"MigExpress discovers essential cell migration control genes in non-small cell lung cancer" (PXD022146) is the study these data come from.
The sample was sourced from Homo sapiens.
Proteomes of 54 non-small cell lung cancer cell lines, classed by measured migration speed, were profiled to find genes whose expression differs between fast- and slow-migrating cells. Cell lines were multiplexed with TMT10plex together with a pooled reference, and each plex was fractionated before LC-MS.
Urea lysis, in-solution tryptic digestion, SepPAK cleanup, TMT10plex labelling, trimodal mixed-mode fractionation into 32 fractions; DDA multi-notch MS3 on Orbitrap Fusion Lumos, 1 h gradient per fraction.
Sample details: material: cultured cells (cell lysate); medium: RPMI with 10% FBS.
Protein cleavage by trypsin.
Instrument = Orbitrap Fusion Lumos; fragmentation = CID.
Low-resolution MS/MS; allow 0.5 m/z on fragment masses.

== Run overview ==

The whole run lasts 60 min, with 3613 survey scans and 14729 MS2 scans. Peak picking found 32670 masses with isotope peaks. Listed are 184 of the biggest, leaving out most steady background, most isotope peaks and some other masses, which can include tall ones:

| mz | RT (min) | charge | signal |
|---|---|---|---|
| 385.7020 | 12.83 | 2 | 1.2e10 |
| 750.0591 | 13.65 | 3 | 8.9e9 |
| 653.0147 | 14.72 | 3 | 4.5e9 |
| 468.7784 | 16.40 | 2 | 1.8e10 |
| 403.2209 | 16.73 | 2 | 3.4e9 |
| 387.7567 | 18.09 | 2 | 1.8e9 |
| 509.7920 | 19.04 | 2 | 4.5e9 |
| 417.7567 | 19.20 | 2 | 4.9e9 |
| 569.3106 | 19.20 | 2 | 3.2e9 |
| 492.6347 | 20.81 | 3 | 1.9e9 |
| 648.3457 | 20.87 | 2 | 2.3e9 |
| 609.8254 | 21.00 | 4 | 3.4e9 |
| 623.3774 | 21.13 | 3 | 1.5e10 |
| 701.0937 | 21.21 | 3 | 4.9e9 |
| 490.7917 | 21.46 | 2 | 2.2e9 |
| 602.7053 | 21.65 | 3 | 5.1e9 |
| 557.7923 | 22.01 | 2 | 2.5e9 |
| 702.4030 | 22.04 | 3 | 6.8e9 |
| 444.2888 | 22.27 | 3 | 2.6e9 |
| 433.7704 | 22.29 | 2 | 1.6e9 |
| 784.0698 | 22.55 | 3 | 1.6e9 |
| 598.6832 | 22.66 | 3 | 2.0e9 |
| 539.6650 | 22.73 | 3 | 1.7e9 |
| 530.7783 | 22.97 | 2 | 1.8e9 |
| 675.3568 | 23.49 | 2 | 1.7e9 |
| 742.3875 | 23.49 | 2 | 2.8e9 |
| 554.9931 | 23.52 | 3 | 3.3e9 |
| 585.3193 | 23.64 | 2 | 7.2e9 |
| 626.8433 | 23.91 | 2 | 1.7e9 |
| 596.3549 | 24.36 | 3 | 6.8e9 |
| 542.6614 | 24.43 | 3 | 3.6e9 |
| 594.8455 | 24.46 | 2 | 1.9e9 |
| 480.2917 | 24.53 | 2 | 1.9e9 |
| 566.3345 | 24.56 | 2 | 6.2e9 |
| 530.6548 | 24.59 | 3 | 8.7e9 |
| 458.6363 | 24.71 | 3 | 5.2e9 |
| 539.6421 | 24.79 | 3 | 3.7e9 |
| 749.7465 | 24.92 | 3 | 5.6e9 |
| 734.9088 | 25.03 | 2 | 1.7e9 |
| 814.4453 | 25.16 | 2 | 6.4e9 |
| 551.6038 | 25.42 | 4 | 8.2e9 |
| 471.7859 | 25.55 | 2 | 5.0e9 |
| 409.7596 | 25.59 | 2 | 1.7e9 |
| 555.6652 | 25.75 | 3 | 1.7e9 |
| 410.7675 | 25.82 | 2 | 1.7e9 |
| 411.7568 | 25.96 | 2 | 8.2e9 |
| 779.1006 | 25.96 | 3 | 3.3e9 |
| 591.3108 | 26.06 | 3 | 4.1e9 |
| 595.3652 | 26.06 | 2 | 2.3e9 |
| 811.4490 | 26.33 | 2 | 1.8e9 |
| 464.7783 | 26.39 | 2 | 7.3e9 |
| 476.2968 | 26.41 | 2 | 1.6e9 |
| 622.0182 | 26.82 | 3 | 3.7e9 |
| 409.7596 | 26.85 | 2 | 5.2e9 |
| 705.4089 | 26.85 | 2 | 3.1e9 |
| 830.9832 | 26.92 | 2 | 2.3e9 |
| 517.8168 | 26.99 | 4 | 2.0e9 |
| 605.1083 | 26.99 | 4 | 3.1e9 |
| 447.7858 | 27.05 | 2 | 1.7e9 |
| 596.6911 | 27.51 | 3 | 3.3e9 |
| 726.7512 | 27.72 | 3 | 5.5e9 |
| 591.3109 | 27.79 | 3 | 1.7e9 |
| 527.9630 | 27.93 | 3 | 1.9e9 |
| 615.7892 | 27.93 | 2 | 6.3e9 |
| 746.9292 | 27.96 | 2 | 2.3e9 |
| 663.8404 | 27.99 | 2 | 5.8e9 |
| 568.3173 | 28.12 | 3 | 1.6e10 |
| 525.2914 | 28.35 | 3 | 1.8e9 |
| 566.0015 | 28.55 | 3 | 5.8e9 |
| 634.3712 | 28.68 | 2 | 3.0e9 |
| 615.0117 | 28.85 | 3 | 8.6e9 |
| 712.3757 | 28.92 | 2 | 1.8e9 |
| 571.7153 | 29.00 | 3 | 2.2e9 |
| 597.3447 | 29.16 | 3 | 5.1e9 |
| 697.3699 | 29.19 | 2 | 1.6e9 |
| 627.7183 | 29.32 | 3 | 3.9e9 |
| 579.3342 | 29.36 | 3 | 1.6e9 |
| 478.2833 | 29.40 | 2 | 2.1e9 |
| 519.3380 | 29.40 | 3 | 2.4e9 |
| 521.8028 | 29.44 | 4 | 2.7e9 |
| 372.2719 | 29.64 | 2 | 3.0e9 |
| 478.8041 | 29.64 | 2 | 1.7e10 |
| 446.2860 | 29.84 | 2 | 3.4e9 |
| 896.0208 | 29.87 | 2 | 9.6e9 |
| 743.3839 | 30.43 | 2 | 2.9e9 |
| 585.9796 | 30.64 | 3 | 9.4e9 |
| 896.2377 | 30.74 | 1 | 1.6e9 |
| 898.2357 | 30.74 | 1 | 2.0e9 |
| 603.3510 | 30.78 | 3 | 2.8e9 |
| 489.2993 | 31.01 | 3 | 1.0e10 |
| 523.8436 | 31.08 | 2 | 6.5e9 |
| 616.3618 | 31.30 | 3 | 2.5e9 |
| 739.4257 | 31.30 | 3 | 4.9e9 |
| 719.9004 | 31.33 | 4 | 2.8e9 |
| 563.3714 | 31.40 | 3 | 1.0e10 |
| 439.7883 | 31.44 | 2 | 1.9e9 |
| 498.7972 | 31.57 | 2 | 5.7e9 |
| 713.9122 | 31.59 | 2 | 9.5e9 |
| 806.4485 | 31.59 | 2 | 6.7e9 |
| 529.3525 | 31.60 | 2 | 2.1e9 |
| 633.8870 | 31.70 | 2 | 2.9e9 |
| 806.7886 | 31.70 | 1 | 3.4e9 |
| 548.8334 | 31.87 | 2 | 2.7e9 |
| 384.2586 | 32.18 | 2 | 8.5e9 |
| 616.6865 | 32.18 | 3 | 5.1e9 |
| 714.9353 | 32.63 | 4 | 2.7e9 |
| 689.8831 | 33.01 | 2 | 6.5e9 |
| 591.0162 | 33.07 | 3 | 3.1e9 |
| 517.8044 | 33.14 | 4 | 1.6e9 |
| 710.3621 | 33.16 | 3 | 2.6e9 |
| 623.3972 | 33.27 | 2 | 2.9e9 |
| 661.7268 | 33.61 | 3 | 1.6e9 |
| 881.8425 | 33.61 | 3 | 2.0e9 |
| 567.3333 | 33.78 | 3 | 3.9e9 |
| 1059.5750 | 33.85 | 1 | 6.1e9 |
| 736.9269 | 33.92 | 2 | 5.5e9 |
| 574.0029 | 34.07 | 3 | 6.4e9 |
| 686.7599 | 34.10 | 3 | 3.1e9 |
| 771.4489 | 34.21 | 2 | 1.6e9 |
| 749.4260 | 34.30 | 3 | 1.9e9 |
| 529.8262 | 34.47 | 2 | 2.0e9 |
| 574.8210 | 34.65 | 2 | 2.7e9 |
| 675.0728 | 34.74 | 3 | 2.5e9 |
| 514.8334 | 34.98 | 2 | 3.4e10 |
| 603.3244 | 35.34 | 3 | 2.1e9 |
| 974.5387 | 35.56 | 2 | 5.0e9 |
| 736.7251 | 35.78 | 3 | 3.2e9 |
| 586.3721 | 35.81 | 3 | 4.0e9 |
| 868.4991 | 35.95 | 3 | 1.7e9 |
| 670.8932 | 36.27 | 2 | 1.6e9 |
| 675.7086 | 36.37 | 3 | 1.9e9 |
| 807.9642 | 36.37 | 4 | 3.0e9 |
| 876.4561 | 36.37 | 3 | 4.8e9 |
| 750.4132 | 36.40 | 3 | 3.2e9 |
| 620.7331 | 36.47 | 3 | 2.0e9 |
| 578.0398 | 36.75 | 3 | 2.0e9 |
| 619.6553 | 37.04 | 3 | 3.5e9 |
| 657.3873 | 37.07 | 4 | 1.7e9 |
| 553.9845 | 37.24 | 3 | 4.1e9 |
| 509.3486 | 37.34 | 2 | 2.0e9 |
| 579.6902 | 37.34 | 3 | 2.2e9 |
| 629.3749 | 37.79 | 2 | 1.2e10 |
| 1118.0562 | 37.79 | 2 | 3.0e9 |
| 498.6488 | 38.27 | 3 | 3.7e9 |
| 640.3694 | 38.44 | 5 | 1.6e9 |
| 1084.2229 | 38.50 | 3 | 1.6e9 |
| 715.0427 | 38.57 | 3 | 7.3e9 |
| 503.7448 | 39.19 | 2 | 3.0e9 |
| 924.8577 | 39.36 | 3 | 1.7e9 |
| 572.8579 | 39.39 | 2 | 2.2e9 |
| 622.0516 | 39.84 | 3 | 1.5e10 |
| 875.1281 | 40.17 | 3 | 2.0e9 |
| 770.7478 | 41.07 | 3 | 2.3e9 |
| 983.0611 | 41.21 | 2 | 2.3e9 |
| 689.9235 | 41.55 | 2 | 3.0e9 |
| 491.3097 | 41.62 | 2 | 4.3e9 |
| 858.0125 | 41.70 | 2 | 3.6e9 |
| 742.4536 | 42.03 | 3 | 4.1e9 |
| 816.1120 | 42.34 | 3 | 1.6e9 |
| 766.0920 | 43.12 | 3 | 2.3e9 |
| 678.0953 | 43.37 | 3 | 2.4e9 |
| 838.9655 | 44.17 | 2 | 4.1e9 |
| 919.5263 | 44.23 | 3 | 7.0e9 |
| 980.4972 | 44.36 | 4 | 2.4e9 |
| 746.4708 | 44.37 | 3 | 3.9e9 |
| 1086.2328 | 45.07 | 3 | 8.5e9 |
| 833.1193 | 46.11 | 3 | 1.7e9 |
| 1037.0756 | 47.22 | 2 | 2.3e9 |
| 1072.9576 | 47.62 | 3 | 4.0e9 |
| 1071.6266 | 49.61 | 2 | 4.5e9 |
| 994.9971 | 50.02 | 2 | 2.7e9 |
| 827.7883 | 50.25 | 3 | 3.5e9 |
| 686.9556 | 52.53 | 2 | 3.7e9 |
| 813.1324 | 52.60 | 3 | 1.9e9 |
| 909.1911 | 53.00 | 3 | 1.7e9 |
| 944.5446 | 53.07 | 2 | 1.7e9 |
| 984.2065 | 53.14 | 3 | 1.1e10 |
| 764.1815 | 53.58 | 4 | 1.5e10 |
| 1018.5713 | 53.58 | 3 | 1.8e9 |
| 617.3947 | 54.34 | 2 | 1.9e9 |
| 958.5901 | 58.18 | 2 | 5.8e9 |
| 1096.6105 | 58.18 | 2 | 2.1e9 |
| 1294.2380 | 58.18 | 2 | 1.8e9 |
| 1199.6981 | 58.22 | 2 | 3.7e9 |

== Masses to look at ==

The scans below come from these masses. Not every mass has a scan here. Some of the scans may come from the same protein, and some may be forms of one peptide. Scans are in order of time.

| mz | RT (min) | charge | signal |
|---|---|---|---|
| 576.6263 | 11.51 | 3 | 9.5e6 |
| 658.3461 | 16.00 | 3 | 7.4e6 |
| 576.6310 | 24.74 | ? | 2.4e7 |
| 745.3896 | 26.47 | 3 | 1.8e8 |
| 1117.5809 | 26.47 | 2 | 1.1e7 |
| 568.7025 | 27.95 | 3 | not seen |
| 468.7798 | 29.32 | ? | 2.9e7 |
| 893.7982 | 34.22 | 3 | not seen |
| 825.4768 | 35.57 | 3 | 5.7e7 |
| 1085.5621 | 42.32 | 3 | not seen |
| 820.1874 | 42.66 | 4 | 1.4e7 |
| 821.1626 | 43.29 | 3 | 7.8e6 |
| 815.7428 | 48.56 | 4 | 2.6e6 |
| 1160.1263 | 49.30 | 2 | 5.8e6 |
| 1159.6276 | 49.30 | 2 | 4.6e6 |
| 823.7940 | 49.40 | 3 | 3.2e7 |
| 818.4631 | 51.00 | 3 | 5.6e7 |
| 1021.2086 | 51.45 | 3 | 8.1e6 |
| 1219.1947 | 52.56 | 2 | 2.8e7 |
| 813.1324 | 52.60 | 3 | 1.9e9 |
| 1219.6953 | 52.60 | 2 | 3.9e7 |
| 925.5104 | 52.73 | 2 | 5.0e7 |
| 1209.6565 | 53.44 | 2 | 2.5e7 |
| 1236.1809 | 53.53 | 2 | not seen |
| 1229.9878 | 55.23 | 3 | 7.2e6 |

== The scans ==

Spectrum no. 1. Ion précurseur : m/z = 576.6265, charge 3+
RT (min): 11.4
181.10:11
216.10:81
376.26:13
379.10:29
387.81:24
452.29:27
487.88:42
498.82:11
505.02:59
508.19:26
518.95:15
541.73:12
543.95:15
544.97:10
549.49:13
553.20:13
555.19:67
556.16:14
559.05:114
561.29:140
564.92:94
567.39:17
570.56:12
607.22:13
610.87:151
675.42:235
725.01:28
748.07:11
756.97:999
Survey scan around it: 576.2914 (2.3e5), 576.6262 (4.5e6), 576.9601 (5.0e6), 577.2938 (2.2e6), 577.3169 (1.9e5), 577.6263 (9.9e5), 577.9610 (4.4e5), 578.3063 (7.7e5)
Hits:
1. SQYEVM(+15.99)AEQNRK(+229.16) [confident, 99%]
Source protein: Keratin, type I cytoskeletal 19 (KRT19, P08727) (or a close relative)
Fragment ions: 387.81 (y4 2+), 452.29 (y5 2+), 487.88 (y6 2+), 561.29 (y7 2+), 610.87 (y8 2+), 675.42 (y9 2+), 756.97 (y10 2+), 505.02 (y10 3+), 216.10 (b2), 379.10 (b3), 508.19 (b4)

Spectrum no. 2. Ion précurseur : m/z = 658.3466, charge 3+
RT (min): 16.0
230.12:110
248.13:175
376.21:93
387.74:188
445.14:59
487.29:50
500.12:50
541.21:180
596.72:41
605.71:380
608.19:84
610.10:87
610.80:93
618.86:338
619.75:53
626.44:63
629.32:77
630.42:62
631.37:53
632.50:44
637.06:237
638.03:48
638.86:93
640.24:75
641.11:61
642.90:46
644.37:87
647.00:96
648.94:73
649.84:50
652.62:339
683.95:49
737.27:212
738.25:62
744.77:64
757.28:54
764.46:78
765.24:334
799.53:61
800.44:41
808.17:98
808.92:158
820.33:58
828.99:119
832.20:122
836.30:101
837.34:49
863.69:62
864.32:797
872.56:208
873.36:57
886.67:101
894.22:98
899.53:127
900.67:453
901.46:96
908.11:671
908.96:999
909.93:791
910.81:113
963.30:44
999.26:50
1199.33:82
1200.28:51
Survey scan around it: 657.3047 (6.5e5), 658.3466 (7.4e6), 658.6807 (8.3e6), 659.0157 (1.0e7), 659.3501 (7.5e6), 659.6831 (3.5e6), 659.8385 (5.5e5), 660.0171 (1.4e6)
Hits:
1. (+229.16)-SQYEVM(+31.99)AEQNRK(+229.16) [probable, 90%]
Source protein: Keratin, type I cytoskeletal 19 (KRT19, P08727) (or a close relative)
Fragment ions: 376.21 (y1), 387.74 (y4 2+), 618.86 (y8 2+), 765.24 (y10 2+), 828.99 (y11 2+), 445.14 (b2), 608.19 (b3), 737.27 (b4), 836.30 (b5), 1199.33 (b8), 799.53 (b11 2+), 629.32 (y3-NH3), 652.62 (precursor-H2O 3+), 738.25 (b4 isotope), 837.34 (b5 isotope), 1200.28 (b8 isotope)

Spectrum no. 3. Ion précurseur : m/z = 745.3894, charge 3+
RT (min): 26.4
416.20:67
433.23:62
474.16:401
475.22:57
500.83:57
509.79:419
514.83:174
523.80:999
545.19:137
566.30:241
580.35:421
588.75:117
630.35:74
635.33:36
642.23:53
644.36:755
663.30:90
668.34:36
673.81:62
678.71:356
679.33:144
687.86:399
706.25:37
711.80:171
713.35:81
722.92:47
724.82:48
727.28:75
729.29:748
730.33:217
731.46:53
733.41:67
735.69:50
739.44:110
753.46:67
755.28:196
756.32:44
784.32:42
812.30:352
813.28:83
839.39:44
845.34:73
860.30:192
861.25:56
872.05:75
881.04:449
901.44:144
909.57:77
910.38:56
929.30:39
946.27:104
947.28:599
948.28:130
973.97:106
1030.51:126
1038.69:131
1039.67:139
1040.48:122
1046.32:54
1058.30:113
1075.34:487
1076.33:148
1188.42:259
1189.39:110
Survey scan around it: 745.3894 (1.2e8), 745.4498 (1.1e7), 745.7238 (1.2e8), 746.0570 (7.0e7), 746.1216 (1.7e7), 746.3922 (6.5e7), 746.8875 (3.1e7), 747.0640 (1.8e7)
Hits:
1. (+229.16)-EDAPIGPHLQSMPSEQIR [confident, 99%]
Source protein: Eukaryotic translation initiation factor 3 subunit A (EIF3A, Q14152)
Fragment ions: 416.20 (y3), 729.29 (y6), 860.30 (y7), 947.28 (y8), 1075.34 (y9), 1188.42 (y10), 663.30 (y11 2+), 711.80 (y12 2+), 881.04 (y16 2+), 474.16 (b2), 642.23 (b4), 755.28 (b5), 812.30 (b6), 1046.32 (b8), 523.80 (b8 2+), 580.35 (b9 2+), 644.36 (b10 2+), 687.86 (b11 2+), 753.46 (b12 2+), 973.97 (b16 2+), 1030.51 (b17 2+), 635.33 (b10-H2O 2+), 678.71 (b11-H2O 2+), 727.28 (a5), 784.32 (a6), 545.19 (y4 or b3), 901.44 (b15-NH3 2+ or b15-H2O 2+), 739.44 (precursor-H2O 3+), 475.22 (b2 isotope), 730.33 (y6 isotope), 756.32 (b5 isotope), 813.28 (b6 isotope), 861.25 (y7 isotope), 948.28 (y8 isotope), 1076.33 (y9 isotope), 1189.39 (y10 isotope)

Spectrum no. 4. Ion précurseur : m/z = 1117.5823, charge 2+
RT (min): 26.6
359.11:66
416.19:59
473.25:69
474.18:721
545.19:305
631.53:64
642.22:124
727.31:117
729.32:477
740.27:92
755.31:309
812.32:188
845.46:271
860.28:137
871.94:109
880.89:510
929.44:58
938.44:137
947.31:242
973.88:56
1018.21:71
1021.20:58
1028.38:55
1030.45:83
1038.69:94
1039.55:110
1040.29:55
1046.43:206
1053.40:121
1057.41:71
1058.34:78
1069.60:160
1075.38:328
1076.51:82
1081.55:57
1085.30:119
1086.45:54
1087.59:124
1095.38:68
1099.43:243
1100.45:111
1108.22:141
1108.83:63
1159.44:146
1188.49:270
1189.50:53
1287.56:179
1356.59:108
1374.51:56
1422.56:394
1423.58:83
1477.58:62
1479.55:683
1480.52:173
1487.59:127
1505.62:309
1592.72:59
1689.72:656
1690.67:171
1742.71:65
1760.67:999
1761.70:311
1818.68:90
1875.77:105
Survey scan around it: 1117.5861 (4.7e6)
The same neutral mass as scan 3, at another charge and at about the same time. Recurring here: that scan's b17 2+, y3, y6, y7, y8, y9, y10 and y16 2+.
Hits:
1. (+229.16)-EDAPIGPHLQSMPSEQIR [confident, 99%]
Source protein: Eukaryotic translation initiation factor 3 subunit A (EIF3A, Q14152)
Fragment ions: 416.19 (y3), 729.32 (y6), 860.28 (y7), 947.31 (y8), 1075.38 (y9), 1188.49 (y10), 1422.56 (y12), 1479.55 (y13), 740.27 (y13 2+), 1592.72 (y14), 1689.72 (y15), 1760.67 (y16), 880.89 (y16 2+), 1875.77 (y17), 938.44 (y17 2+), 359.11 (b1), 474.18 (b2), 642.22 (b4), 755.31 (b5), 812.32 (b6), 1046.43 (b8), 1159.44 (b9), 1287.56 (b10), 1374.51 (b11), 1505.62 (b12), 1818.68 (b15), 973.88 (b16 2+), 1030.45 (b17 2+), 1057.41 (y9-H2O), 1058.34 (y9-NH3), 1742.71 (y16-H2O), 871.94 (y16-H2O 2+), 1028.38 (b8-H2O), 1356.59 (b11-H2O), 1487.59 (b12-H2O), 727.31 (a5), 1477.58 (a12), 545.19 (y4 or b3), 845.46 (y15 2+ or b14 2+), 1108.22 (precursor-H2O 2+), 1076.51 (y9 isotope), 1189.50 (y10 isotope), 1423.58 (y12 isotope), 1480.52 (y13 isotope), 1690.67 (y15 isotope), 1761.70 (y16 isotope)

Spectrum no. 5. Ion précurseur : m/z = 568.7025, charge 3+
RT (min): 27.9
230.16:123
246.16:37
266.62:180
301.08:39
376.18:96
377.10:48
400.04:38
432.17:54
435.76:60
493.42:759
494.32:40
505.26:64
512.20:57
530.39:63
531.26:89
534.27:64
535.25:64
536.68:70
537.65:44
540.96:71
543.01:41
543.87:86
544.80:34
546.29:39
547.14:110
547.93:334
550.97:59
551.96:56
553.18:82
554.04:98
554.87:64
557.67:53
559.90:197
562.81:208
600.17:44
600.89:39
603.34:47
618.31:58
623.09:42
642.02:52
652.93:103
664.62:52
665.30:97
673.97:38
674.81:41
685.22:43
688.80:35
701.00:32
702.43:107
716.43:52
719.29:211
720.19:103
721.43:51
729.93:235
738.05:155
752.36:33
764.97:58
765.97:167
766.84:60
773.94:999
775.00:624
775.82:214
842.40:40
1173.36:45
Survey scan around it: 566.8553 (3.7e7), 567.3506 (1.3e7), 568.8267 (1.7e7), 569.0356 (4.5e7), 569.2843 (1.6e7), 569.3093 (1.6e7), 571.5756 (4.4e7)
Hits:
1. (+229.16)-AVLK(+229.16)DTLEK(+229.16) [probable, 90%]
Source protein: Centrosomal protein 20 (CEP20, Q96NB1)
Fragment ions: 376.18 (y1), 505.26 (y2), 618.31 (y3), 719.29 (y4), 652.93 (y7 2+), 301.08 (b1), 493.42 (b5 2+), 543.87 (b6 2+), 665.30 (b8 2+), 702.43 (y8 2+ or y4-NH3), 562.81 (precursor-H2O 3+), 720.19 (y4 isotope)

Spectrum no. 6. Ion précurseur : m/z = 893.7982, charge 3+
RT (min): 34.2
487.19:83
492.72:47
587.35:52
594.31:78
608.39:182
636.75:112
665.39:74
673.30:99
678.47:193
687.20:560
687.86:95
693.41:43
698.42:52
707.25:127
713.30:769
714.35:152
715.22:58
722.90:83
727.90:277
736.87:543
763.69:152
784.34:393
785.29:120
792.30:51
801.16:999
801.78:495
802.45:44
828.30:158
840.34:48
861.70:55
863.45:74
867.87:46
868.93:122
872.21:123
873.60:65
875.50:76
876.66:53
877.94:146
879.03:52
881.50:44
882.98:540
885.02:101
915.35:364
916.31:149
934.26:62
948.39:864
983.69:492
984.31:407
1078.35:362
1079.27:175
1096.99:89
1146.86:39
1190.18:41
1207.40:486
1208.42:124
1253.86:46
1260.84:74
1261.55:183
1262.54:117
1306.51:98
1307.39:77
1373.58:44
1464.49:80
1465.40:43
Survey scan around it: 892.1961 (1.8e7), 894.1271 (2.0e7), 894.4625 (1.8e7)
Hits:
1. (+229.16)-K(+229.16)AYSFC(+57.02)GTVEYMAPEVVNR [confident, 99%]
Source protein: Ribosomal protein S6 kinase alpha-6 (RPS6KA6, Q9UK32) (or a close relative)
Fragment ions: 487.19 (y4), 713.30 (y6), 784.34 (y7), 915.35 (y8), 1078.35 (y9), 1207.40 (y10), 1306.51 (y11), 1464.49 (y13), 587.35 (b1), 608.39 (b6 2+), 636.75 (b7 2+), 1373.58 (b8), 687.20 (b8 2+), 736.87 (b9 2+), 801.16 (b10 2+), 882.98 (b11 2+), 948.39 (b12 2+), 983.69 (b13 2+), 1096.99 (b15 2+), 727.90 (b9-H2O 2+), 792.30 (b10-H2O 2+), 714.35 (y6 isotope), 785.29 (y7 isotope), 916.31 (y8 isotope), 1079.27 (y9 isotope), 1208.42 (y10 isotope), 1307.39 (y11 isotope), 1465.40 (y13 isotope)

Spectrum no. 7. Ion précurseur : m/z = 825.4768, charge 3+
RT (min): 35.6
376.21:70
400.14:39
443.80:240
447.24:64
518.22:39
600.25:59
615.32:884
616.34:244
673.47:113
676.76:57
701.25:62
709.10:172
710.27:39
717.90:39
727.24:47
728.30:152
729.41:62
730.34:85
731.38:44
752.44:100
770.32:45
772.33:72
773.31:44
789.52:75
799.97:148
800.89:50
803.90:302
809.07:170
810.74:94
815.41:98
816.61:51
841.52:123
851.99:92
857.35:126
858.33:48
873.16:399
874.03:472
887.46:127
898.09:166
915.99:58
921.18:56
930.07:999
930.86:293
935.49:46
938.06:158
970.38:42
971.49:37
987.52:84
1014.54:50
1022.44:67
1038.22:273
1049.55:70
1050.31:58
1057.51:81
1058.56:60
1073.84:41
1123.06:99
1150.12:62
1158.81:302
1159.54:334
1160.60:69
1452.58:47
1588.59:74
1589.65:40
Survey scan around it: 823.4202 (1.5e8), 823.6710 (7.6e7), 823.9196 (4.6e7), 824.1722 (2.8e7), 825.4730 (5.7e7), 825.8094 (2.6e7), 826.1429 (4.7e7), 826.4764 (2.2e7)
Hits:
1. (+229.16)-GITVTAYSPLGSPDRPWAK(+229.16) [probable, 90%]
Source protein: Aldo-keto reductase family 1 member B10 (AKR1B10, O60218) (or a close relative)
Fragment ions: 376.21 (y1), 447.24 (y2), 443.80 (y5 2+), 727.24 (y11 2+), 770.32 (y12 2+), 851.99 (y13 2+), 887.46 (y14 2+), 938.06 (y15 2+), 987.52 (y16 2+), 1038.22 (y17 2+), 400.14 (b2), 600.25 (b4), 701.25 (b5), 772.33 (b6), 935.49 (b7), 1022.44 (b8), 873.16 (b15 2+), 1014.54 (b17 2+), 615.32 (y3-H2O), 717.90 (y11-H2O 2+), 728.30 (b13-H2O 2+), 673.47 (a5), 730.34 (y4 or y18 3+), 616.34 (y3-H2O isotope), 773.31 (b6 isotope)

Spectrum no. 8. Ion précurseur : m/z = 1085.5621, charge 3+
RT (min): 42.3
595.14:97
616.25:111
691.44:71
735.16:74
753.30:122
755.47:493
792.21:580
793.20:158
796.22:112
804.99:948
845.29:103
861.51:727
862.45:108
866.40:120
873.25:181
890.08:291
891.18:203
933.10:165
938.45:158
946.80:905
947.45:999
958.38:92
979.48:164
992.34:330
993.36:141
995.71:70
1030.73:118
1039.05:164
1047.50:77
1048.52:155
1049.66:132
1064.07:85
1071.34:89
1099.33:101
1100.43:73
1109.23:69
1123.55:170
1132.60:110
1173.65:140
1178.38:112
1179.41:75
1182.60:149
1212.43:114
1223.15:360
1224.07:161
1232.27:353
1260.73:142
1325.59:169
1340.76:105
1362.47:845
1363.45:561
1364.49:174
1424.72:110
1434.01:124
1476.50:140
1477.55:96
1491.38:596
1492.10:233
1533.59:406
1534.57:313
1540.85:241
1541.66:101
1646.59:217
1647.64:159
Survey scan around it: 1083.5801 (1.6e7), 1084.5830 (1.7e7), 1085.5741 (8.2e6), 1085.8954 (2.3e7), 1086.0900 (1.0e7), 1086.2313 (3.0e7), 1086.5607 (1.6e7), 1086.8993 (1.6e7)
Hits:
1. (+229.16)-SSLVHLLC(+57.02)QNQVLGNPSWTVGC(+57.02)SVDVR [confident, 99%]
Source protein: Rab-like protein 3 (RABL3, Q5HYI8)
Fragment ions: 735.16 (y6), 792.21 (y7), 992.34 (y9), 1178.38 (y10), 1362.47 (y12), 1476.50 (y13), 1533.59 (y14), 1646.59 (y15), 616.25 (b4), 753.30 (b5), 866.40 (b6), 979.48 (b7), 691.44 (b10 2+), 755.47 (b11 2+), 804.99 (b12 2+), 861.51 (b13 2+), 890.08 (b14 2+), 947.45 (b15 2+), 995.71 (b16 2+), 1039.05 (b17 2+), 1182.60 (b19 2+), 1232.27 (b20 2+), 1260.73 (b21 2+), 1340.76 (b22 2+), 1434.01 (b24 2+), 1491.38 (b25 2+), 1540.85 (b26 2+), 1173.65 (b19-H2O 2+), 1223.15 (b20-H2O 2+), 1424.72 (b24-H2O 2+), 873.25 (y16 2+ or y8-H2O), 793.20 (y7 isotope), 993.36 (y9 isotope), 1179.41 (y10 isotope), 1363.45 (y12 isotope), 1477.55 (y13 isotope), 1534.57 (y14 isotope), 1647.64 (y15 isotope)

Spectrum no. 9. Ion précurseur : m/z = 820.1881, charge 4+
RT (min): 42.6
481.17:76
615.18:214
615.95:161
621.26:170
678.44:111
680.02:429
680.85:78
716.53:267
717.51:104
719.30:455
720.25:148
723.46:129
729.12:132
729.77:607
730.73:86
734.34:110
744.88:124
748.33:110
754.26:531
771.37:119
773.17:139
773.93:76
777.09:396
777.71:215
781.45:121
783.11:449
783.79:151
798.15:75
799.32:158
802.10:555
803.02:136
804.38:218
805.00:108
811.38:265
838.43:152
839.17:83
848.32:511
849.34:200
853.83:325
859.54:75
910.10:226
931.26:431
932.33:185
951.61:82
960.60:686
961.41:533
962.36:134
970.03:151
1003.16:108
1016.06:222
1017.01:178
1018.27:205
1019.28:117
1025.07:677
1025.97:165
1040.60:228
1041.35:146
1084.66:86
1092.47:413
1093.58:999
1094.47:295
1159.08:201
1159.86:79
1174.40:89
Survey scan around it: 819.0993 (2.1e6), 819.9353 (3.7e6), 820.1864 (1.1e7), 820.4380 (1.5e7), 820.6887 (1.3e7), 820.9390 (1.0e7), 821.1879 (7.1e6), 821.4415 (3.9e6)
Hits:
1. (+229.16)-FIMLNLMHETTDK(+229.16)NLSPDGQYVPR [confident, 99%]
Source protein: Anterior gradient protein 3 (AGR3, Q8TD06)
Fragment ions: 719.30 (y6), 931.26 (y8), 1018.27 (y9), 802.10 (y12 2+), 859.54 (y13 2+), 910.10 (y14 2+), 960.60 (y15 2+), 1025.07 (y16 2+), 1093.58 (y17 2+), 1159.08 (y18 2+), 621.26 (b3), 734.34 (b4), 848.32 (b5), 481.17 (b6 2+), 1092.47 (b7), 615.18 (b8 2+), 680.02 (b9 2+), 838.43 (b12 2+), 754.26 (b15 3+), 783.11 (b16 3+), 853.83 (b18 3+), 720.25 (y6 isotope), 849.34 (b5 isotope), 932.33 (y8 isotope), 1019.28 (y9 isotope)

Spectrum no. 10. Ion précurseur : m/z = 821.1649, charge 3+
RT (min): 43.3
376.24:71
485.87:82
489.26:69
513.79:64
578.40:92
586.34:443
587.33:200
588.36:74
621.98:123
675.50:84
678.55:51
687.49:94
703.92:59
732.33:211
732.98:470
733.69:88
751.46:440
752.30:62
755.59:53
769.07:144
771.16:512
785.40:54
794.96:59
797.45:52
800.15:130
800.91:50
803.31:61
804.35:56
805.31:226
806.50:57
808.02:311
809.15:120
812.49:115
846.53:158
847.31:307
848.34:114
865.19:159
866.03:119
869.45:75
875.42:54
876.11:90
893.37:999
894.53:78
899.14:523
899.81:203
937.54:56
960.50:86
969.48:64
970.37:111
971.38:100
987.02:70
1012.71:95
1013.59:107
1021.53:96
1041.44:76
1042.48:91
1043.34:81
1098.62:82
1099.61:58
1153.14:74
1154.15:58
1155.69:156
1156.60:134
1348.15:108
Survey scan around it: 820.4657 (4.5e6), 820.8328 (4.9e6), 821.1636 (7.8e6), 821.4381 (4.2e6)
Hits:
1. (+229.16)-VK(+229.16)NLIESMQIN(+0.98)GSVLK(+229.16) [probable, 95%]
Source protein: Trifunctional purine biosynthetic protein adenosine-3 (GART, P22102)
Fragment ions: 376.24 (y1), 489.26 (y2), 675.50 (y4), 732.33 (y5), 847.31 (y6), 960.50 (y7), 513.79 (b5 2+), 1155.69 (b6), 578.40 (b6 2+), 621.98 (b7 2+), 687.49 (b8 2+), 751.46 (b9 2+), 808.02 (b10 2+), 865.19 (b11 2+), 937.54 (b13 2+), 987.02 (b14 2+), 848.34 (y6 isotope), 1156.60 (b6 isotope)

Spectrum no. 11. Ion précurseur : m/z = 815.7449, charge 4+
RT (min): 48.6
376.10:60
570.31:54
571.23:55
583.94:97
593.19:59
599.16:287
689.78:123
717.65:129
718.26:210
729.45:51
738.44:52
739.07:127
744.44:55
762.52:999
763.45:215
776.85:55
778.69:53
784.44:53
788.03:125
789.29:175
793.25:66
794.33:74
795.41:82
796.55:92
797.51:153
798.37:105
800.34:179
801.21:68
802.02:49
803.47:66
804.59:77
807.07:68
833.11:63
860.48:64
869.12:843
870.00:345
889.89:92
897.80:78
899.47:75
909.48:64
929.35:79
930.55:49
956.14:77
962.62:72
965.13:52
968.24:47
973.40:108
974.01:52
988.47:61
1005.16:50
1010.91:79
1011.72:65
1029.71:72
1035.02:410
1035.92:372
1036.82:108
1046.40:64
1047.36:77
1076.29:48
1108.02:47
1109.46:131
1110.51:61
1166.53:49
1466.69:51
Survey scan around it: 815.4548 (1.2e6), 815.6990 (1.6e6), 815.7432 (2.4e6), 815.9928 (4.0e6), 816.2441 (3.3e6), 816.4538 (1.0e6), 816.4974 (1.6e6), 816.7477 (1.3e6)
Hits:
1. (+229.16)-LNIIIIAEGAIDRN(+0.98)GK(+229.16)PISSSYVK(+229.16) [possible, 55%]
2. (+229.16)-LNIIIIAEGAIDRNGK(+229.16)PISSSYVK(+229.16) as its M+1 isotope [unlikely, 35%]
Deamidation and a 13C precursor both add about 1 Da.
Source protein: ATP-dependent 6-phosphofructokinase, liver type (PFKL, P17858)
Fragment ions, taking the likeliest candidate: 376.10 (y1), 899.47 (y6), 1109.46 (y8), 1466.69 (y9), 762.52 (y10 2+), 599.16 (y12 3+), 973.40 (y23 3+), 570.31 (b3), 796.55 (b5), 909.48 (b6), 1166.53 (b9), 583.94 (b9 2+), 869.12 (b14 2+), 788.03 (b18 3+), 794.33 (y5-H2O), 795.41 (y5-NH3), 962.62 (b7-H2O), 717.65 (y16 3+ or b16 3+), 1110.51 (y8 isotope)

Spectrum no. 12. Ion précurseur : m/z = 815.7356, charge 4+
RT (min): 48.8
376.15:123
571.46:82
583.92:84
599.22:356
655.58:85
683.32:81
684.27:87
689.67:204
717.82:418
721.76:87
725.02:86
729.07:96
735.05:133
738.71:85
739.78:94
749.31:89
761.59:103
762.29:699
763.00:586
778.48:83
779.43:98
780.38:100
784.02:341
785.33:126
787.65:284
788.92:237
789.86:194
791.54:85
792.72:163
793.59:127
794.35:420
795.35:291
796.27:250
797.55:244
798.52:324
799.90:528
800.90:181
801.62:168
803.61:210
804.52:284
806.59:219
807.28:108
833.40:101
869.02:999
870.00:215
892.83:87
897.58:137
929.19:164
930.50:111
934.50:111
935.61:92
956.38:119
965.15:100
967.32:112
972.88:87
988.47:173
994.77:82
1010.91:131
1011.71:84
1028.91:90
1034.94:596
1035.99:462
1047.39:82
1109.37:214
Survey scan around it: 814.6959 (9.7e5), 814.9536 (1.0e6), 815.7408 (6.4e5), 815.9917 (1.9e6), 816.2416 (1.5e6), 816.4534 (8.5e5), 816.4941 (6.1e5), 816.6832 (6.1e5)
Hits:
1. (+229.16)-LNIIIIAEGAIDRN(+0.98)GK(+229.16)PISSSYVK(+229.16) [possible, 45%]
2. (+229.16)-LN(+0.98)IIIIAEGAIDRNGK(+229.16)PISSSYVK(+229.16) [unlikely, 20%]
These differ only in where the modification sits.
Source protein: ATP-dependent 6-phosphofructokinase, liver type (PFKL, P17858), if the peptide is right
Fragment ions, taking the likeliest candidate: 376.15 (y1), 762.29 (y10 2+), 599.22 (y12 3+), 1047.39 (y15 2+), 683.32 (b4), 869.02 (b14 2+), 717.82 (y16 3+ or b16 3+), 1109.37 (y8 or b8)

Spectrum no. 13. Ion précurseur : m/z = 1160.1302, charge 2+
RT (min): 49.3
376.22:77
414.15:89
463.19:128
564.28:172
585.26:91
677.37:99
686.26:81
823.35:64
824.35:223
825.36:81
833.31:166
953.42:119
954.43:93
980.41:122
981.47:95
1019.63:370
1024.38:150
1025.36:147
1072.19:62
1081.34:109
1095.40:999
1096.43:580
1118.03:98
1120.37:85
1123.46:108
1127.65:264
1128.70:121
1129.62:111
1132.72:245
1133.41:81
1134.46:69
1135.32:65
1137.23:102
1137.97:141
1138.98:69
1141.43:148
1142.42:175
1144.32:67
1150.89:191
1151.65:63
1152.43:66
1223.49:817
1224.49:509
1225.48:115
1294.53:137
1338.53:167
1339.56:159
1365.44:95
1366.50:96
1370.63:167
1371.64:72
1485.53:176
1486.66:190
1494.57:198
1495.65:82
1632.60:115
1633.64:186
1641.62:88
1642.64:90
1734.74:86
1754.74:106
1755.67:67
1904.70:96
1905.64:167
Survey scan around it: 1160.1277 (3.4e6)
Hits:
1. (+229.16)-AIGNTFFDAGAAEFLTSK(+229.16) as its M+1 isotope [confident, 99%]
Source protein: Pyridine nucleotide-disulfide oxidoreductase domain-containing protein 1 (PYROXD1, Q8WU10)
Fragment ions: 376.22 (y1), 463.19 (y2), 564.28 (y3), 677.37 (y4), 824.35 (y5), 953.42 (y6), 1024.38 (y7), 1152.43 (y9), 1223.49 (y10), 1338.53 (y11), 1485.53 (y12), 1632.60 (y13), 1904.70 (y16), 414.15 (b2), 585.26 (b4), 686.26 (b5), 833.31 (b6), 980.41 (b7), 1294.53 (b11), 1365.44 (b12), 1494.57 (b13), 1641.62 (b14), 1754.74 (b15), 1095.40 (b8 or y8), 825.36 (y5 isotope), 954.43 (y6 isotope), 981.47 (b7 isotope), 1224.49 (y10 isotope), 1339.56 (y11 isotope), 1366.50 (b12 isotope), 1486.66 (y12 isotope), 1495.65 (b13 isotope), 1642.64 (b14 isotope), 1755.67 (b15 isotope)

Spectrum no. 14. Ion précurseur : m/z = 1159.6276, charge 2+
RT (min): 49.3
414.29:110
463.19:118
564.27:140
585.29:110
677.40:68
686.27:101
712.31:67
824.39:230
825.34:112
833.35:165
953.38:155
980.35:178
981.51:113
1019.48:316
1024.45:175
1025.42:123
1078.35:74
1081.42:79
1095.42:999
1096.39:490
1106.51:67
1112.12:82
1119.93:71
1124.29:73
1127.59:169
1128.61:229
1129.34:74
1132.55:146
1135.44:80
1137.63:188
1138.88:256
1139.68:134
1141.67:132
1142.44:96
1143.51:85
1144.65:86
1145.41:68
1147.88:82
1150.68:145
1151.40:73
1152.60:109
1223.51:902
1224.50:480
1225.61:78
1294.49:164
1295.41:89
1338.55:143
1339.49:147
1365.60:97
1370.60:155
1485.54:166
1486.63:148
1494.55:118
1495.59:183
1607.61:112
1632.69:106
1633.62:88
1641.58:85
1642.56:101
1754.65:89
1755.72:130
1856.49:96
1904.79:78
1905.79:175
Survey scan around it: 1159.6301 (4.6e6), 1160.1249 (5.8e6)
Hits:
1. (+229.16)-AIGNTFFDAGAAEFLTSK(+229.16) [confident, 99%]
Source protein: Pyridine nucleotide-disulfide oxidoreductase domain-containing protein 1 (PYROXD1, Q8WU10)
Fragment ions: 463.19 (y2), 564.27 (y3), 677.40 (y4), 824.39 (y5), 953.38 (y6), 1024.45 (y7), 1152.60 (y9), 1223.51 (y10), 1338.55 (y11), 1485.54 (y12), 1632.69 (y13), 1904.79 (y16), 414.29 (b2), 585.29 (b4), 686.27 (b5), 833.35 (b6), 980.35 (b7), 1294.49 (b11), 1365.60 (b12), 1494.55 (b13), 1641.58 (b14), 1754.65 (b15), 1135.44 (y9-NH3), 1078.35 (b8-NH3), 1095.42 (b8 or y8), 1150.68 (precursor-H2O 2+), 825.34 (y5 isotope), 981.51 (b7 isotope), 1025.42 (y7 isotope), 1224.50 (y10 isotope), 1295.41 (b11 isotope), 1339.49 (y11 isotope), 1486.63 (y12 isotope), 1633.62 (y13 isotope), 1642.56 (b14 isotope)

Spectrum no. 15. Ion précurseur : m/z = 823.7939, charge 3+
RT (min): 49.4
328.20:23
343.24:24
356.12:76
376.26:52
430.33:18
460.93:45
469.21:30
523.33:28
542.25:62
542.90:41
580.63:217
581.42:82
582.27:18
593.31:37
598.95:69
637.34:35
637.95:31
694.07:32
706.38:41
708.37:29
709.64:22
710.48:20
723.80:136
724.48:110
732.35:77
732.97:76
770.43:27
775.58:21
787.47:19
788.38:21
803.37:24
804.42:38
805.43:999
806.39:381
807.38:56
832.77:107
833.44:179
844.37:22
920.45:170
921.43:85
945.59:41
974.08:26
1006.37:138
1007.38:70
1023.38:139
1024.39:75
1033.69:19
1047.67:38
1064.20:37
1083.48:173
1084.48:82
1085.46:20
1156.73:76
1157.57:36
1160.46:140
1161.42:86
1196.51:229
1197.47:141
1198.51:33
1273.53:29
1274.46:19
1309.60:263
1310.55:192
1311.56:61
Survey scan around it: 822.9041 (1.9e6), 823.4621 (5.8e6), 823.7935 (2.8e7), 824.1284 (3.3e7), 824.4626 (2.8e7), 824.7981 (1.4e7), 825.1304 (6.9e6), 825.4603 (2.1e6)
Hits:
1. (+229.16)-LSYLDVYLIHW(+31.99)PQGFK(+229.16) [probable, 90%]
Source protein: Aldo-keto reductase family 1 member B10 (AKR1B10, O60218) (or a close relative)
Fragment ions: 376.26 (y1), 523.33 (y2), 708.37 (y4), 805.43 (y5), 1023.38 (y6), 1160.46 (y7), 580.63 (y7 2+), 1273.53 (y8), 637.34 (y8 2+), 343.24 (b1), 593.31 (b3), 706.38 (b4), 920.45 (b6), 1083.48 (b7), 1196.51 (b8), 1309.60 (b9), 723.80 (b10 2+), 833.44 (b11 2+), 945.59 (b13 2+), 974.08 (b14 2+), 1047.67 (b15 2+), 788.38 (y5-NH3), 1006.37 (y6-NH3), 803.37 (b5-H2O), 806.39 (y5 isotope), 921.43 (b6 isotope), 1007.38 (y6-NH3 isotope), 1024.39 (y6 isotope), 1084.48 (b7 isotope), 1161.42 (y7 isotope), 1197.47 (b8 isotope), 1274.46 (y8 isotope), 1310.55 (b9 isotope)

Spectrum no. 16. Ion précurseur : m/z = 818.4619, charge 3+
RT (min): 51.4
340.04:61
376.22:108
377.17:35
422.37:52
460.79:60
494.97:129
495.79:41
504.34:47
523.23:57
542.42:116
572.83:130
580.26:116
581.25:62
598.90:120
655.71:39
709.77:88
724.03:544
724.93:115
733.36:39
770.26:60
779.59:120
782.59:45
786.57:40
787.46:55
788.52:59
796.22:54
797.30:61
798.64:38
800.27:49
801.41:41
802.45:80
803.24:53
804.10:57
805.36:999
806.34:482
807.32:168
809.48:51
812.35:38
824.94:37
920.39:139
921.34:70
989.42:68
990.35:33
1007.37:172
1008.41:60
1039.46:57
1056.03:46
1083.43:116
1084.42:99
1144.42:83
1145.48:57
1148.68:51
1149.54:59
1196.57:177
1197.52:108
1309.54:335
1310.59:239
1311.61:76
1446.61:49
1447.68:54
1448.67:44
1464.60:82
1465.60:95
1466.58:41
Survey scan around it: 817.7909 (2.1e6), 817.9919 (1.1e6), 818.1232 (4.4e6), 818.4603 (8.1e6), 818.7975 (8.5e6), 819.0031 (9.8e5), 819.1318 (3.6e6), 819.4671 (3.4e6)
Relative to scan 15, the neutral mass is about 16.00 Da lighter. The peaks in common include scan 15's b6, b7, b8, b9, b10 2+, y1, y2 and y5. Shifted by that mass, divided by the ion's charge: that scan's b15 2+ to 1039.46, y6 to 1007.37, y7 to 1144.42, y7 2+ to 572.83.
Hits:
1. (+229.16)-LSYLDVYLIHW(+15.99)PQGFK(+229.16) [probable, 90%]
Source protein: Aldo-keto reductase family 1 member B10 (AKR1B10, O60218) (or a close relative)
Fragment ions: 376.22 (y1), 523.23 (y2), 580.26 (y3), 805.36 (y5), 1007.37 (y6), 504.34 (y6 2+), 1144.42 (y7), 572.83 (y7 2+), 1056.03 (y15 2+), 920.39 (b6), 1083.43 (b7), 542.42 (b7 2+), 1196.57 (b8), 598.90 (b8 2+), 1309.54 (b9), 1446.61 (b10), 724.03 (b10 2+), 824.94 (b11 2+), 1039.46 (b15 2+), 989.42 (y6-H2O), 377.17 (y1 isotope), 806.34 (y5 isotope), 921.34 (b6 isotope), 1008.41 (y6 isotope), 1084.42 (b7 isotope), 1145.48 (y7 isotope), 1197.52 (b8 isotope), 1310.59 (b9 isotope), 1447.68 (b10 isotope)

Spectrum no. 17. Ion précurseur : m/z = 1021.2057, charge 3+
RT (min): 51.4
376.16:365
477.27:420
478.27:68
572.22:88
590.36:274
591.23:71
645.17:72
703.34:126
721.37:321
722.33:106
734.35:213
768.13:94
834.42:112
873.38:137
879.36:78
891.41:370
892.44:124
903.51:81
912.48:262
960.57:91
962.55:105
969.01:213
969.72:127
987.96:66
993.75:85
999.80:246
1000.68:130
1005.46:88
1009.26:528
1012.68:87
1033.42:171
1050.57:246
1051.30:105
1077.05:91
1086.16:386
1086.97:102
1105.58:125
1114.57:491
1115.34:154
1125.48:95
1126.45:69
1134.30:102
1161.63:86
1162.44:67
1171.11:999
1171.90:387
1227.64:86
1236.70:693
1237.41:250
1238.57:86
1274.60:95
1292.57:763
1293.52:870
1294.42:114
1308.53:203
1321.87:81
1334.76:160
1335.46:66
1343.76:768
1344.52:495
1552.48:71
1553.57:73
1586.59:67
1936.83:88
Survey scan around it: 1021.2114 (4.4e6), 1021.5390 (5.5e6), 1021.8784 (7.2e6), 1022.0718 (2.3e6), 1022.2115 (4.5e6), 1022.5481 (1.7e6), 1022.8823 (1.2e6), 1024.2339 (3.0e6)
Hits:
1. (+229.16)-TVDGM(+15.99)QQEGTPYTGILYAGIMLTK(+229.16) [confident, 99%]
Source protein: Trifunctional purine biosynthetic protein adenosine-3 (GART, P22102)
Fragment ions: 376.16 (y1), 477.27 (y2), 590.36 (y3), 721.37 (y4), 834.42 (y5), 891.41 (y6), 962.55 (y7), 1125.48 (y8), 1005.46 (b7), 1292.57 (b10), 1552.48 (b12), 912.48 (b15 2+), 1936.83 (b16), 969.01 (b16 2+), 1050.57 (b17 2+), 1086.16 (b18 2+), 1114.57 (b19 2+), 1171.11 (b20 2+), 1236.70 (b21 2+), 1293.52 (b22 2+), 1343.76 (b23 2+), 703.34 (y4-H2O), 1274.60 (b10-H2O), 903.51 (b15-H2O 2+), 1077.05 (b18-H2O 2+), 1105.58 (b19-H2O 2+), 1227.64 (b21-H2O 2+), 1334.76 (y10-NH3 or b23-H2O 2+), 478.27 (y2 isotope), 591.23 (y3 isotope), 722.33 (y4 isotope), 892.44 (y6 isotope), 1126.45 (y8 isotope), 1553.57 (b12 isotope)

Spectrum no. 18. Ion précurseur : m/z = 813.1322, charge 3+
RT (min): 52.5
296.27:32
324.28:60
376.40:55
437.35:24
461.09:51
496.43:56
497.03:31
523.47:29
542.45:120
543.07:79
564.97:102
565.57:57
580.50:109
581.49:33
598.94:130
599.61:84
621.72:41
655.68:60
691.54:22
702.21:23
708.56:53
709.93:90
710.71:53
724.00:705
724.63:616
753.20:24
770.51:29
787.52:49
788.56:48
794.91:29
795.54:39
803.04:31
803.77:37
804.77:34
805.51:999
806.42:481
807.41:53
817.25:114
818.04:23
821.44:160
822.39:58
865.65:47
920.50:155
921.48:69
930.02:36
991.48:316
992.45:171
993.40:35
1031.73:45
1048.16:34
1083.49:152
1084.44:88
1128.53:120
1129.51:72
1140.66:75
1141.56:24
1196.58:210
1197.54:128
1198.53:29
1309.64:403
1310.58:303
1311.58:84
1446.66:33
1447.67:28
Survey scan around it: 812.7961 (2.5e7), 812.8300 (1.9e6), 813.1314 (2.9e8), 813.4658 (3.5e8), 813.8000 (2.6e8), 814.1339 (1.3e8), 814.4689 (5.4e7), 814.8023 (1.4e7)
Relative to scan 16, the neutral mass is about 15.99 Da lighter. Shared peaks include that scan's b7, b7 2+, b8, b8 2+, b9, b10, b10 2+ and y5. Moved by the same mass, divided by the ion's charge: that scan's b11 2+ to 817.25, b15 2+ to 1031.73, y6 to 991.48, y7 to 1128.53, y7 2+ to 564.97.
Hits:
1. (+229.16)-LSYLDVYLIHWPQGFK(+229.16) [confident, 99%]
Source protein: Aldo-keto reductase family 1 member B10 (AKR1B10, O60218) (or a close relative)
Fragment ions: 805.51 (y5), 991.48 (y6), 1128.53 (y7), 564.97 (y7 2+), 1048.16 (y15 2+), 821.44 (b5), 920.50 (b6), 1083.49 (b7), 542.45 (b7 2+), 1196.58 (b8), 598.94 (b8 2+), 1309.64 (b9), 1446.66 (b10), 724.00 (b10 2+), 817.25 (b11 2+), 865.65 (b12 2+), 1031.73 (b15 2+), 806.42 (y5 isotope), 822.39 (b5 isotope), 921.48 (b6 isotope), 992.45 (y6 isotope), 1084.44 (b7 isotope), 1129.51 (y7 isotope), 1197.54 (b8 isotope), 1310.58 (b9 isotope), 1447.67 (b10 isotope)

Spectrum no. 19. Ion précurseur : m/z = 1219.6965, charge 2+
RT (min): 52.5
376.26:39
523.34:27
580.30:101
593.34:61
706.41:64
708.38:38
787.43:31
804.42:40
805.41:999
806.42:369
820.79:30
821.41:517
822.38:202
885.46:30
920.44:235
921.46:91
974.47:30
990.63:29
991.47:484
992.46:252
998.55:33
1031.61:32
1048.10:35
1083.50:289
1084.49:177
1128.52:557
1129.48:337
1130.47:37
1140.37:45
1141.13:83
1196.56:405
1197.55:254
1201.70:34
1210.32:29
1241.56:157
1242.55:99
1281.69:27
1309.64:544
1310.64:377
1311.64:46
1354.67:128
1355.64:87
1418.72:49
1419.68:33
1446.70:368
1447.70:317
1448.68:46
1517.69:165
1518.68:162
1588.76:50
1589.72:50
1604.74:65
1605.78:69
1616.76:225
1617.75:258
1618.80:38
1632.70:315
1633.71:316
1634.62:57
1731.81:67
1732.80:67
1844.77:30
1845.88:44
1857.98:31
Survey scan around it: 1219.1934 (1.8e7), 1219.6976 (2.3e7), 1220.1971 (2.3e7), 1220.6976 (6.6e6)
Hits:
1. (+229.16)-LSYLDVYLIHWPQGFK(+229.16) as its M+1 isotope [confident, 99%]
Source protein: Aldo-keto reductase family 1 member B10 (AKR1B10, O60218) (or a close relative)
Fragment ions: 376.26 (y1), 523.34 (y2), 580.30 (y3), 708.38 (y4), 805.41 (y5), 991.47 (y6), 1128.52 (y7), 1241.56 (y8), 1354.67 (y9), 1517.69 (y10), 1616.76 (y11), 1731.81 (y12), 1048.10 (y15 2+), 593.34 (b3), 706.41 (b4), 821.41 (b5), 920.44 (b6), 1083.50 (b7), 1196.56 (b8), 1309.64 (b9), 1446.70 (b10), 1632.70 (b11), 1857.98 (b13), 787.43 (y5-H2O), 974.47 (y6-NH3), 1281.69 (a9), 1418.72 (a10), 1604.74 (a11), 1210.32 (precursor-H2O 2+), 806.42 (y5 isotope), 822.38 (b5 isotope), 921.46 (b6 isotope), 992.46 (y6 isotope), 1084.49 (b7 isotope), 1129.48 (y7 isotope), 1197.55 (b8 isotope), 1242.55 (y8 isotope), 1310.64 (b9 isotope), 1355.64 (y9 isotope), 1447.70 (b10 isotope), 1518.68 (y10 isotope), 1617.75 (y11 isotope), 1633.71 (b11 isotope), 1732.80 (y12 isotope)

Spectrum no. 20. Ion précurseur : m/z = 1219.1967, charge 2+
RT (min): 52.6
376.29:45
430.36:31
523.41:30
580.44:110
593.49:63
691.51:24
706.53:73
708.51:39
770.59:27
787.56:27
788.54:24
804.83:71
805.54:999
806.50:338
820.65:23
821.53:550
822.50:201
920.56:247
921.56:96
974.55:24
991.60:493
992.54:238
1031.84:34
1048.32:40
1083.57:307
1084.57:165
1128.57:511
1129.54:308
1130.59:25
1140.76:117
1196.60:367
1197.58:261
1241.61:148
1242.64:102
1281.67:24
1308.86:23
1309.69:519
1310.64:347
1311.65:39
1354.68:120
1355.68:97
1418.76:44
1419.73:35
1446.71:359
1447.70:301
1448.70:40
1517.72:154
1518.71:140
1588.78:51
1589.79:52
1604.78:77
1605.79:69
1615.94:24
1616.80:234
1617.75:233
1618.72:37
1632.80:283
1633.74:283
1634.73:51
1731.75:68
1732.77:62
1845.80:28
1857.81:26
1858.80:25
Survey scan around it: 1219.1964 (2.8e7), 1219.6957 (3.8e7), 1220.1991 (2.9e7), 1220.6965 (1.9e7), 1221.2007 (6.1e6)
Same neutral mass as scan 18, in a different charge state and at about the same time. Shared peaks include that scan's b6, b7, b8, b9, b10, y5, y6 and y7.
Hits:
1. (+229.16)-LSYLDVYLIHWPQGFK(+229.16) [confident, 99%]
Source protein: Aldo-keto reductase family 1 member B10 (AKR1B10, O60218) (or a close relative)
Fragment ions: 376.29 (y1), 523.41 (y2), 580.44 (y3), 708.51 (y4), 805.54 (y5), 991.60 (y6), 1128.57 (y7), 1241.61 (y8), 1354.68 (y9), 1517.72 (y10), 1616.80 (y11), 1731.75 (y12), 430.36 (b2), 706.53 (b4), 821.53 (b5), 920.56 (b6), 1083.57 (b7), 1196.60 (b8), 1309.69 (b9), 1446.71 (b10), 1632.80 (b11), 1857.81 (b13), 974.55 (y6-NH3), 1281.67 (a9), 1418.76 (a10), 1604.78 (a11), 806.50 (y5 isotope), 822.50 (b5 isotope), 921.56 (b6 isotope), 992.54 (y6 isotope), 1084.57 (b7 isotope), 1129.54 (y7 isotope), 1197.58 (b8 isotope), 1242.64 (y8 isotope), 1310.64 (b9 isotope), 1355.68 (y9 isotope), 1447.70 (b10 isotope), 1518.71 (y10 isotope), 1617.75 (y11 isotope), 1633.74 (b11 isotope), 1732.77 (y12 isotope), 1858.80 (b13 isotope)

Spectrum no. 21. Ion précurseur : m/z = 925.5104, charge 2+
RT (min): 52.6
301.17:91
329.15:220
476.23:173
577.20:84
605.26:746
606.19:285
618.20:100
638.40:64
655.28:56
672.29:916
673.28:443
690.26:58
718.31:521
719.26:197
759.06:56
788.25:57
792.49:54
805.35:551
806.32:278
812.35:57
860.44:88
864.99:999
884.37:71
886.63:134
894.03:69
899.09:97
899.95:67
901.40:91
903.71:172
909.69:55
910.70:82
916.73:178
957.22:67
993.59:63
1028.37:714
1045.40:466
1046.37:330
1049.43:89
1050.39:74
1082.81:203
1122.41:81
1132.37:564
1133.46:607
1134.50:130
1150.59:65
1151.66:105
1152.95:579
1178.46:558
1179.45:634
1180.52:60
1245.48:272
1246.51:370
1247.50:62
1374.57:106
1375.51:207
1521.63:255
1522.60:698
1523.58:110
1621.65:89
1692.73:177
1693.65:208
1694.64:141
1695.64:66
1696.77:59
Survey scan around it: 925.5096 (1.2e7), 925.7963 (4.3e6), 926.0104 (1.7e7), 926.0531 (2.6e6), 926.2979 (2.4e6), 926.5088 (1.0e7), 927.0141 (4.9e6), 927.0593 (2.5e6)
Hits:
1. (+229.16)-VFEISPFEPWITR [confident, 99%]
Source protein: NADH dehydrogenase [ubiquinone] 1 alpha subcomplex subunit 9, mitochondrial (NDUFA9, Q16795)
Fragment ions: 672.29 (y5), 1045.40 (y8), 1132.37 (y9), 1245.48 (y10), 1374.57 (y11), 1521.63 (y12), 329.15 (b1), 476.23 (b2), 605.26 (b3), 718.31 (b4), 805.35 (b5), 1049.43 (b7), 1178.46 (b8), 655.28 (y5-NH3), 1028.37 (y8-NH3), 884.37 (b6-H2O), 301.17 (a1), 577.20 (a3), 690.26 (a4), 1150.59 (a8), 606.19 (b3 isotope), 673.28 (y5 isotope), 719.26 (b4 isotope), 806.32 (b5 isotope), 1046.37 (y8 isotope), 1050.39 (b7 isotope)

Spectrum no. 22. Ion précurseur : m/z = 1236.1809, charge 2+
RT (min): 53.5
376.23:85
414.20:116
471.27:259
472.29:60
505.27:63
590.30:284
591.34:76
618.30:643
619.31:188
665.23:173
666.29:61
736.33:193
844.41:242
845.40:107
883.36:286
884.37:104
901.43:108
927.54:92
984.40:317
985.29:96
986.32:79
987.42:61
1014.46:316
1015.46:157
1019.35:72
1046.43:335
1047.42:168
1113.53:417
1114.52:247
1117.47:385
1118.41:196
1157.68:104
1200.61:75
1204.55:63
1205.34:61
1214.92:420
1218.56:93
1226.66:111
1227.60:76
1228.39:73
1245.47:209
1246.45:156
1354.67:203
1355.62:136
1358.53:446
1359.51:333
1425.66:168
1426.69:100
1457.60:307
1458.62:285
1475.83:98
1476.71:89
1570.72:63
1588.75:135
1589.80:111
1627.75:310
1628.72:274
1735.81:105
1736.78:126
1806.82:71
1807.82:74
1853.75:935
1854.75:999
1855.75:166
Hits:
1. (+229.16)-ALGFPEGLVIQAYFAC(+57.02)EK(+229.16) [confident, 99%]
Source protein: UV excision repair protein RAD23 homolog B (RAD23B, P54727)
Fragment ions: 376.23 (y1), 505.27 (y2), 665.23 (y3), 736.33 (y4), 1046.43 (y6), 1117.47 (y7), 1245.47 (y8), 1358.53 (y9), 1457.60 (y10), 1627.75 (y12), 1853.75 (y14), 927.54 (y14 2+), 414.20 (b2), 471.27 (b3), 618.30 (b4), 844.41 (b6), 901.43 (b7), 1014.46 (b8), 1113.53 (b9), 1226.66 (b10), 1354.67 (b11), 1425.66 (b12), 1588.75 (b13), 1735.81 (b14), 1806.82 (b15), 590.30 (a4), 883.36 (y5 or b7-H2O), 472.29 (b3 isotope), 619.31 (b4 isotope), 666.29 (y3 isotope), 845.40 (b6 isotope), 1015.46 (b8 isotope), 1047.42 (y6 isotope), 1114.52 (b9 isotope), 1118.41 (y7 isotope), 1227.60 (b10 isotope), 1246.45 (y8 isotope), 1355.62 (b11 isotope), 1359.51 (y9 isotope), 1426.69 (b12 isotope), 1458.62 (y10 isotope), 1589.80 (b13 isotope), 1628.72 (y12 isotope), 1736.78 (b14 isotope), 1807.82 (b15 isotope), 1854.75 (y14 isotope)

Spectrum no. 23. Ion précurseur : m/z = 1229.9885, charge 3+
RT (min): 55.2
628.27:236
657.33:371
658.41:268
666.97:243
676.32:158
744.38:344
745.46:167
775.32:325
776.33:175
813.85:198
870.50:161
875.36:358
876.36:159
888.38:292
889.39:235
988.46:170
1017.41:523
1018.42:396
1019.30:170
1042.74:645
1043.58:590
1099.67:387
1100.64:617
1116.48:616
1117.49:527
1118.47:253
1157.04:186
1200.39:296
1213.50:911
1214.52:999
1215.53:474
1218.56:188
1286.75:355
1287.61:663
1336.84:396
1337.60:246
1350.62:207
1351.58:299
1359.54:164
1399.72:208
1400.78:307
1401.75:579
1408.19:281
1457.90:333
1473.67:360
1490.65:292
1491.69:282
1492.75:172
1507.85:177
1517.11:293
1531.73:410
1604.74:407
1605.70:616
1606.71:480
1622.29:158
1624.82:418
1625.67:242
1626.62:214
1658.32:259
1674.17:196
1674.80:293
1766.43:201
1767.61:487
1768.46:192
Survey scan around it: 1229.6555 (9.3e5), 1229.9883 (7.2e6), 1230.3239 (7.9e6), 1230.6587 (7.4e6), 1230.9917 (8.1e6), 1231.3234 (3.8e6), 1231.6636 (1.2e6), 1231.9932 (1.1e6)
Hits:
1. (+229.16)-LVGEFLEVTC(+57.02)INPTFIC(+57.02)DHPQIMSPLAK(+229.16) [confident, 99%]
Source protein: Lysine--tRNA ligase (KARS1, Q15046)
Fragment ions: 657.33 (y4), 744.38 (y5), 875.36 (y6), 988.46 (y7), 1213.50 (y9), 1350.62 (y10), 1625.67 (y12), 1042.74 (y16 2+), 1099.67 (y17 2+), 1400.78 (y22 2+), 628.27 (b4), 775.32 (b5), 888.38 (b6), 1017.41 (b7), 1490.65 (b11), 1604.74 (b12), 1359.54 (b10-H2O), 1116.48 (y8 or b8), 1286.75 (y20 2+ or b20 2+), 745.46 (y5 isotope), 776.33 (b5 isotope), 876.36 (y6 isotope), 1018.42 (b7 isotope), 1491.69 (b11 isotope), 1626.62 (y12 isotope)

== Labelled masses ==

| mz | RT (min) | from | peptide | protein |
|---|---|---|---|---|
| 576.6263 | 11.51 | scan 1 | SQYEVM(+15.99)AEQNRK(+229.16) | KRT19 (or a close relative) |
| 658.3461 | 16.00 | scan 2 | (+229.16)-SQYEVM(+31.99)AEQNRK(+229.16) | KRT19 (or a close relative) |
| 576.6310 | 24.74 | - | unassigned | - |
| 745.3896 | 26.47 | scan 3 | (+229.16)-EDAPIGPHLQSMPSEQIR | EIF3A |
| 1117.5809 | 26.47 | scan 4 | (+229.16)-EDAPIGPHLQSMPSEQIR | EIF3A |
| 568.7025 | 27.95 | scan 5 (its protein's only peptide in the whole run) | (+229.16)-AVLK(+229.16)DTLEK(+229.16) | CEP20 (rests on one peptide) |
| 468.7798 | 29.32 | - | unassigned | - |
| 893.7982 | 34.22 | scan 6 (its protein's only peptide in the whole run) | (+229.16)-K(+229.16)AYSFC(+57.02)GTVEYMAPEVVNR | RPS6KA6 (or a close relative) (rests on one peptide) |
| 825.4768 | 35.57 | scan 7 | (+229.16)-GITVTAYSPLGSPDRPWAK(+229.16) | AKR1B10 (or a close relative) |
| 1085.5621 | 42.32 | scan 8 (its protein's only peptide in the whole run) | (+229.16)-SSLVHLLC(+57.02)QNQVLGNPSWTVGC(+57.02)SVDVR | RABL3 (rests on one peptide) |
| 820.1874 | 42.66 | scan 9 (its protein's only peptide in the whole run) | (+229.16)-FIMLNLMHETTDK(+229.16)NLSPDGQYVPR | AGR3 (rests on one peptide) |
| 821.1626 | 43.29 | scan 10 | (+229.16)-VK(+229.16)NLIESMQIN(+0.98)GSVLK(+229.16) | GART |
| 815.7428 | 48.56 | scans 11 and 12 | (+229.16)-LNIIIIAEGAIDRN(+0.98)GK(+229.16)PISSSYVK(+229.16) (uncertain) | PFKL |
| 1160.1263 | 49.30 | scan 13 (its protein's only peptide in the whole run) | (+229.16)-AIGNTFFDAGAAEFLTSK(+229.16) as its M+1 isotope | PYROXD1 (rests on one peptide) |
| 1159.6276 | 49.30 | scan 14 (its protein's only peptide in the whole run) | (+229.16)-AIGNTFFDAGAAEFLTSK(+229.16) | PYROXD1 (rests on one peptide) |
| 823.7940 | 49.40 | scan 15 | (+229.16)-LSYLDVYLIHW(+31.99)PQGFK(+229.16) | AKR1B10 (or a close relative) |
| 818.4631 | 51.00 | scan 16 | (+229.16)-LSYLDVYLIHW(+15.99)PQGFK(+229.16) | AKR1B10 (or a close relative) |
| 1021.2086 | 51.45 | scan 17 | (+229.16)-TVDGM(+15.99)QQEGTPYTGILYAGIMLTK(+229.16) | GART |
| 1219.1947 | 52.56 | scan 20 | (+229.16)-LSYLDVYLIHWPQGFK(+229.16) | AKR1B10 (or a close relative) |
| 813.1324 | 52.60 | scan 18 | (+229.16)-LSYLDVYLIHWPQGFK(+229.16) | AKR1B10 (or a close relative) |
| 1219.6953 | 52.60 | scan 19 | (+229.16)-LSYLDVYLIHWPQGFK(+229.16) as its M+1 isotope | AKR1B10 (or a close relative) |
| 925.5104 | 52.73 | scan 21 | (+229.16)-VFEISPFEPWITR | NDUFA9 |
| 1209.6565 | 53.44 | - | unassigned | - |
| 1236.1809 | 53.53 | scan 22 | (+229.16)-ALGFPEGLVIQAYFAC(+57.02)EK(+229.16) | RAD23B |
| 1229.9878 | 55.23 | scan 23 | (+229.16)-LVGEFLEVTC(+57.02)INPTFIC(+57.02)DHPQIMSPLAK(+229.16) | KARS1 |

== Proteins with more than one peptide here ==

- Scans 7, 15, 16, 18, 19 and 20: 2 peptides of Aldo-keto reductase family 1 member B10 (AKR1B10, O60218). These scans cover residues 102-117 and 204-222 of its 316 residues. Each could also come from a close relative.
- Scans 10 and 17: 2 peptides of Trifunctional purine biosynthetic protein adenosine-3 (GART, P22102). These scans cover residues 258-281 and 778-793 of its 1010 residues.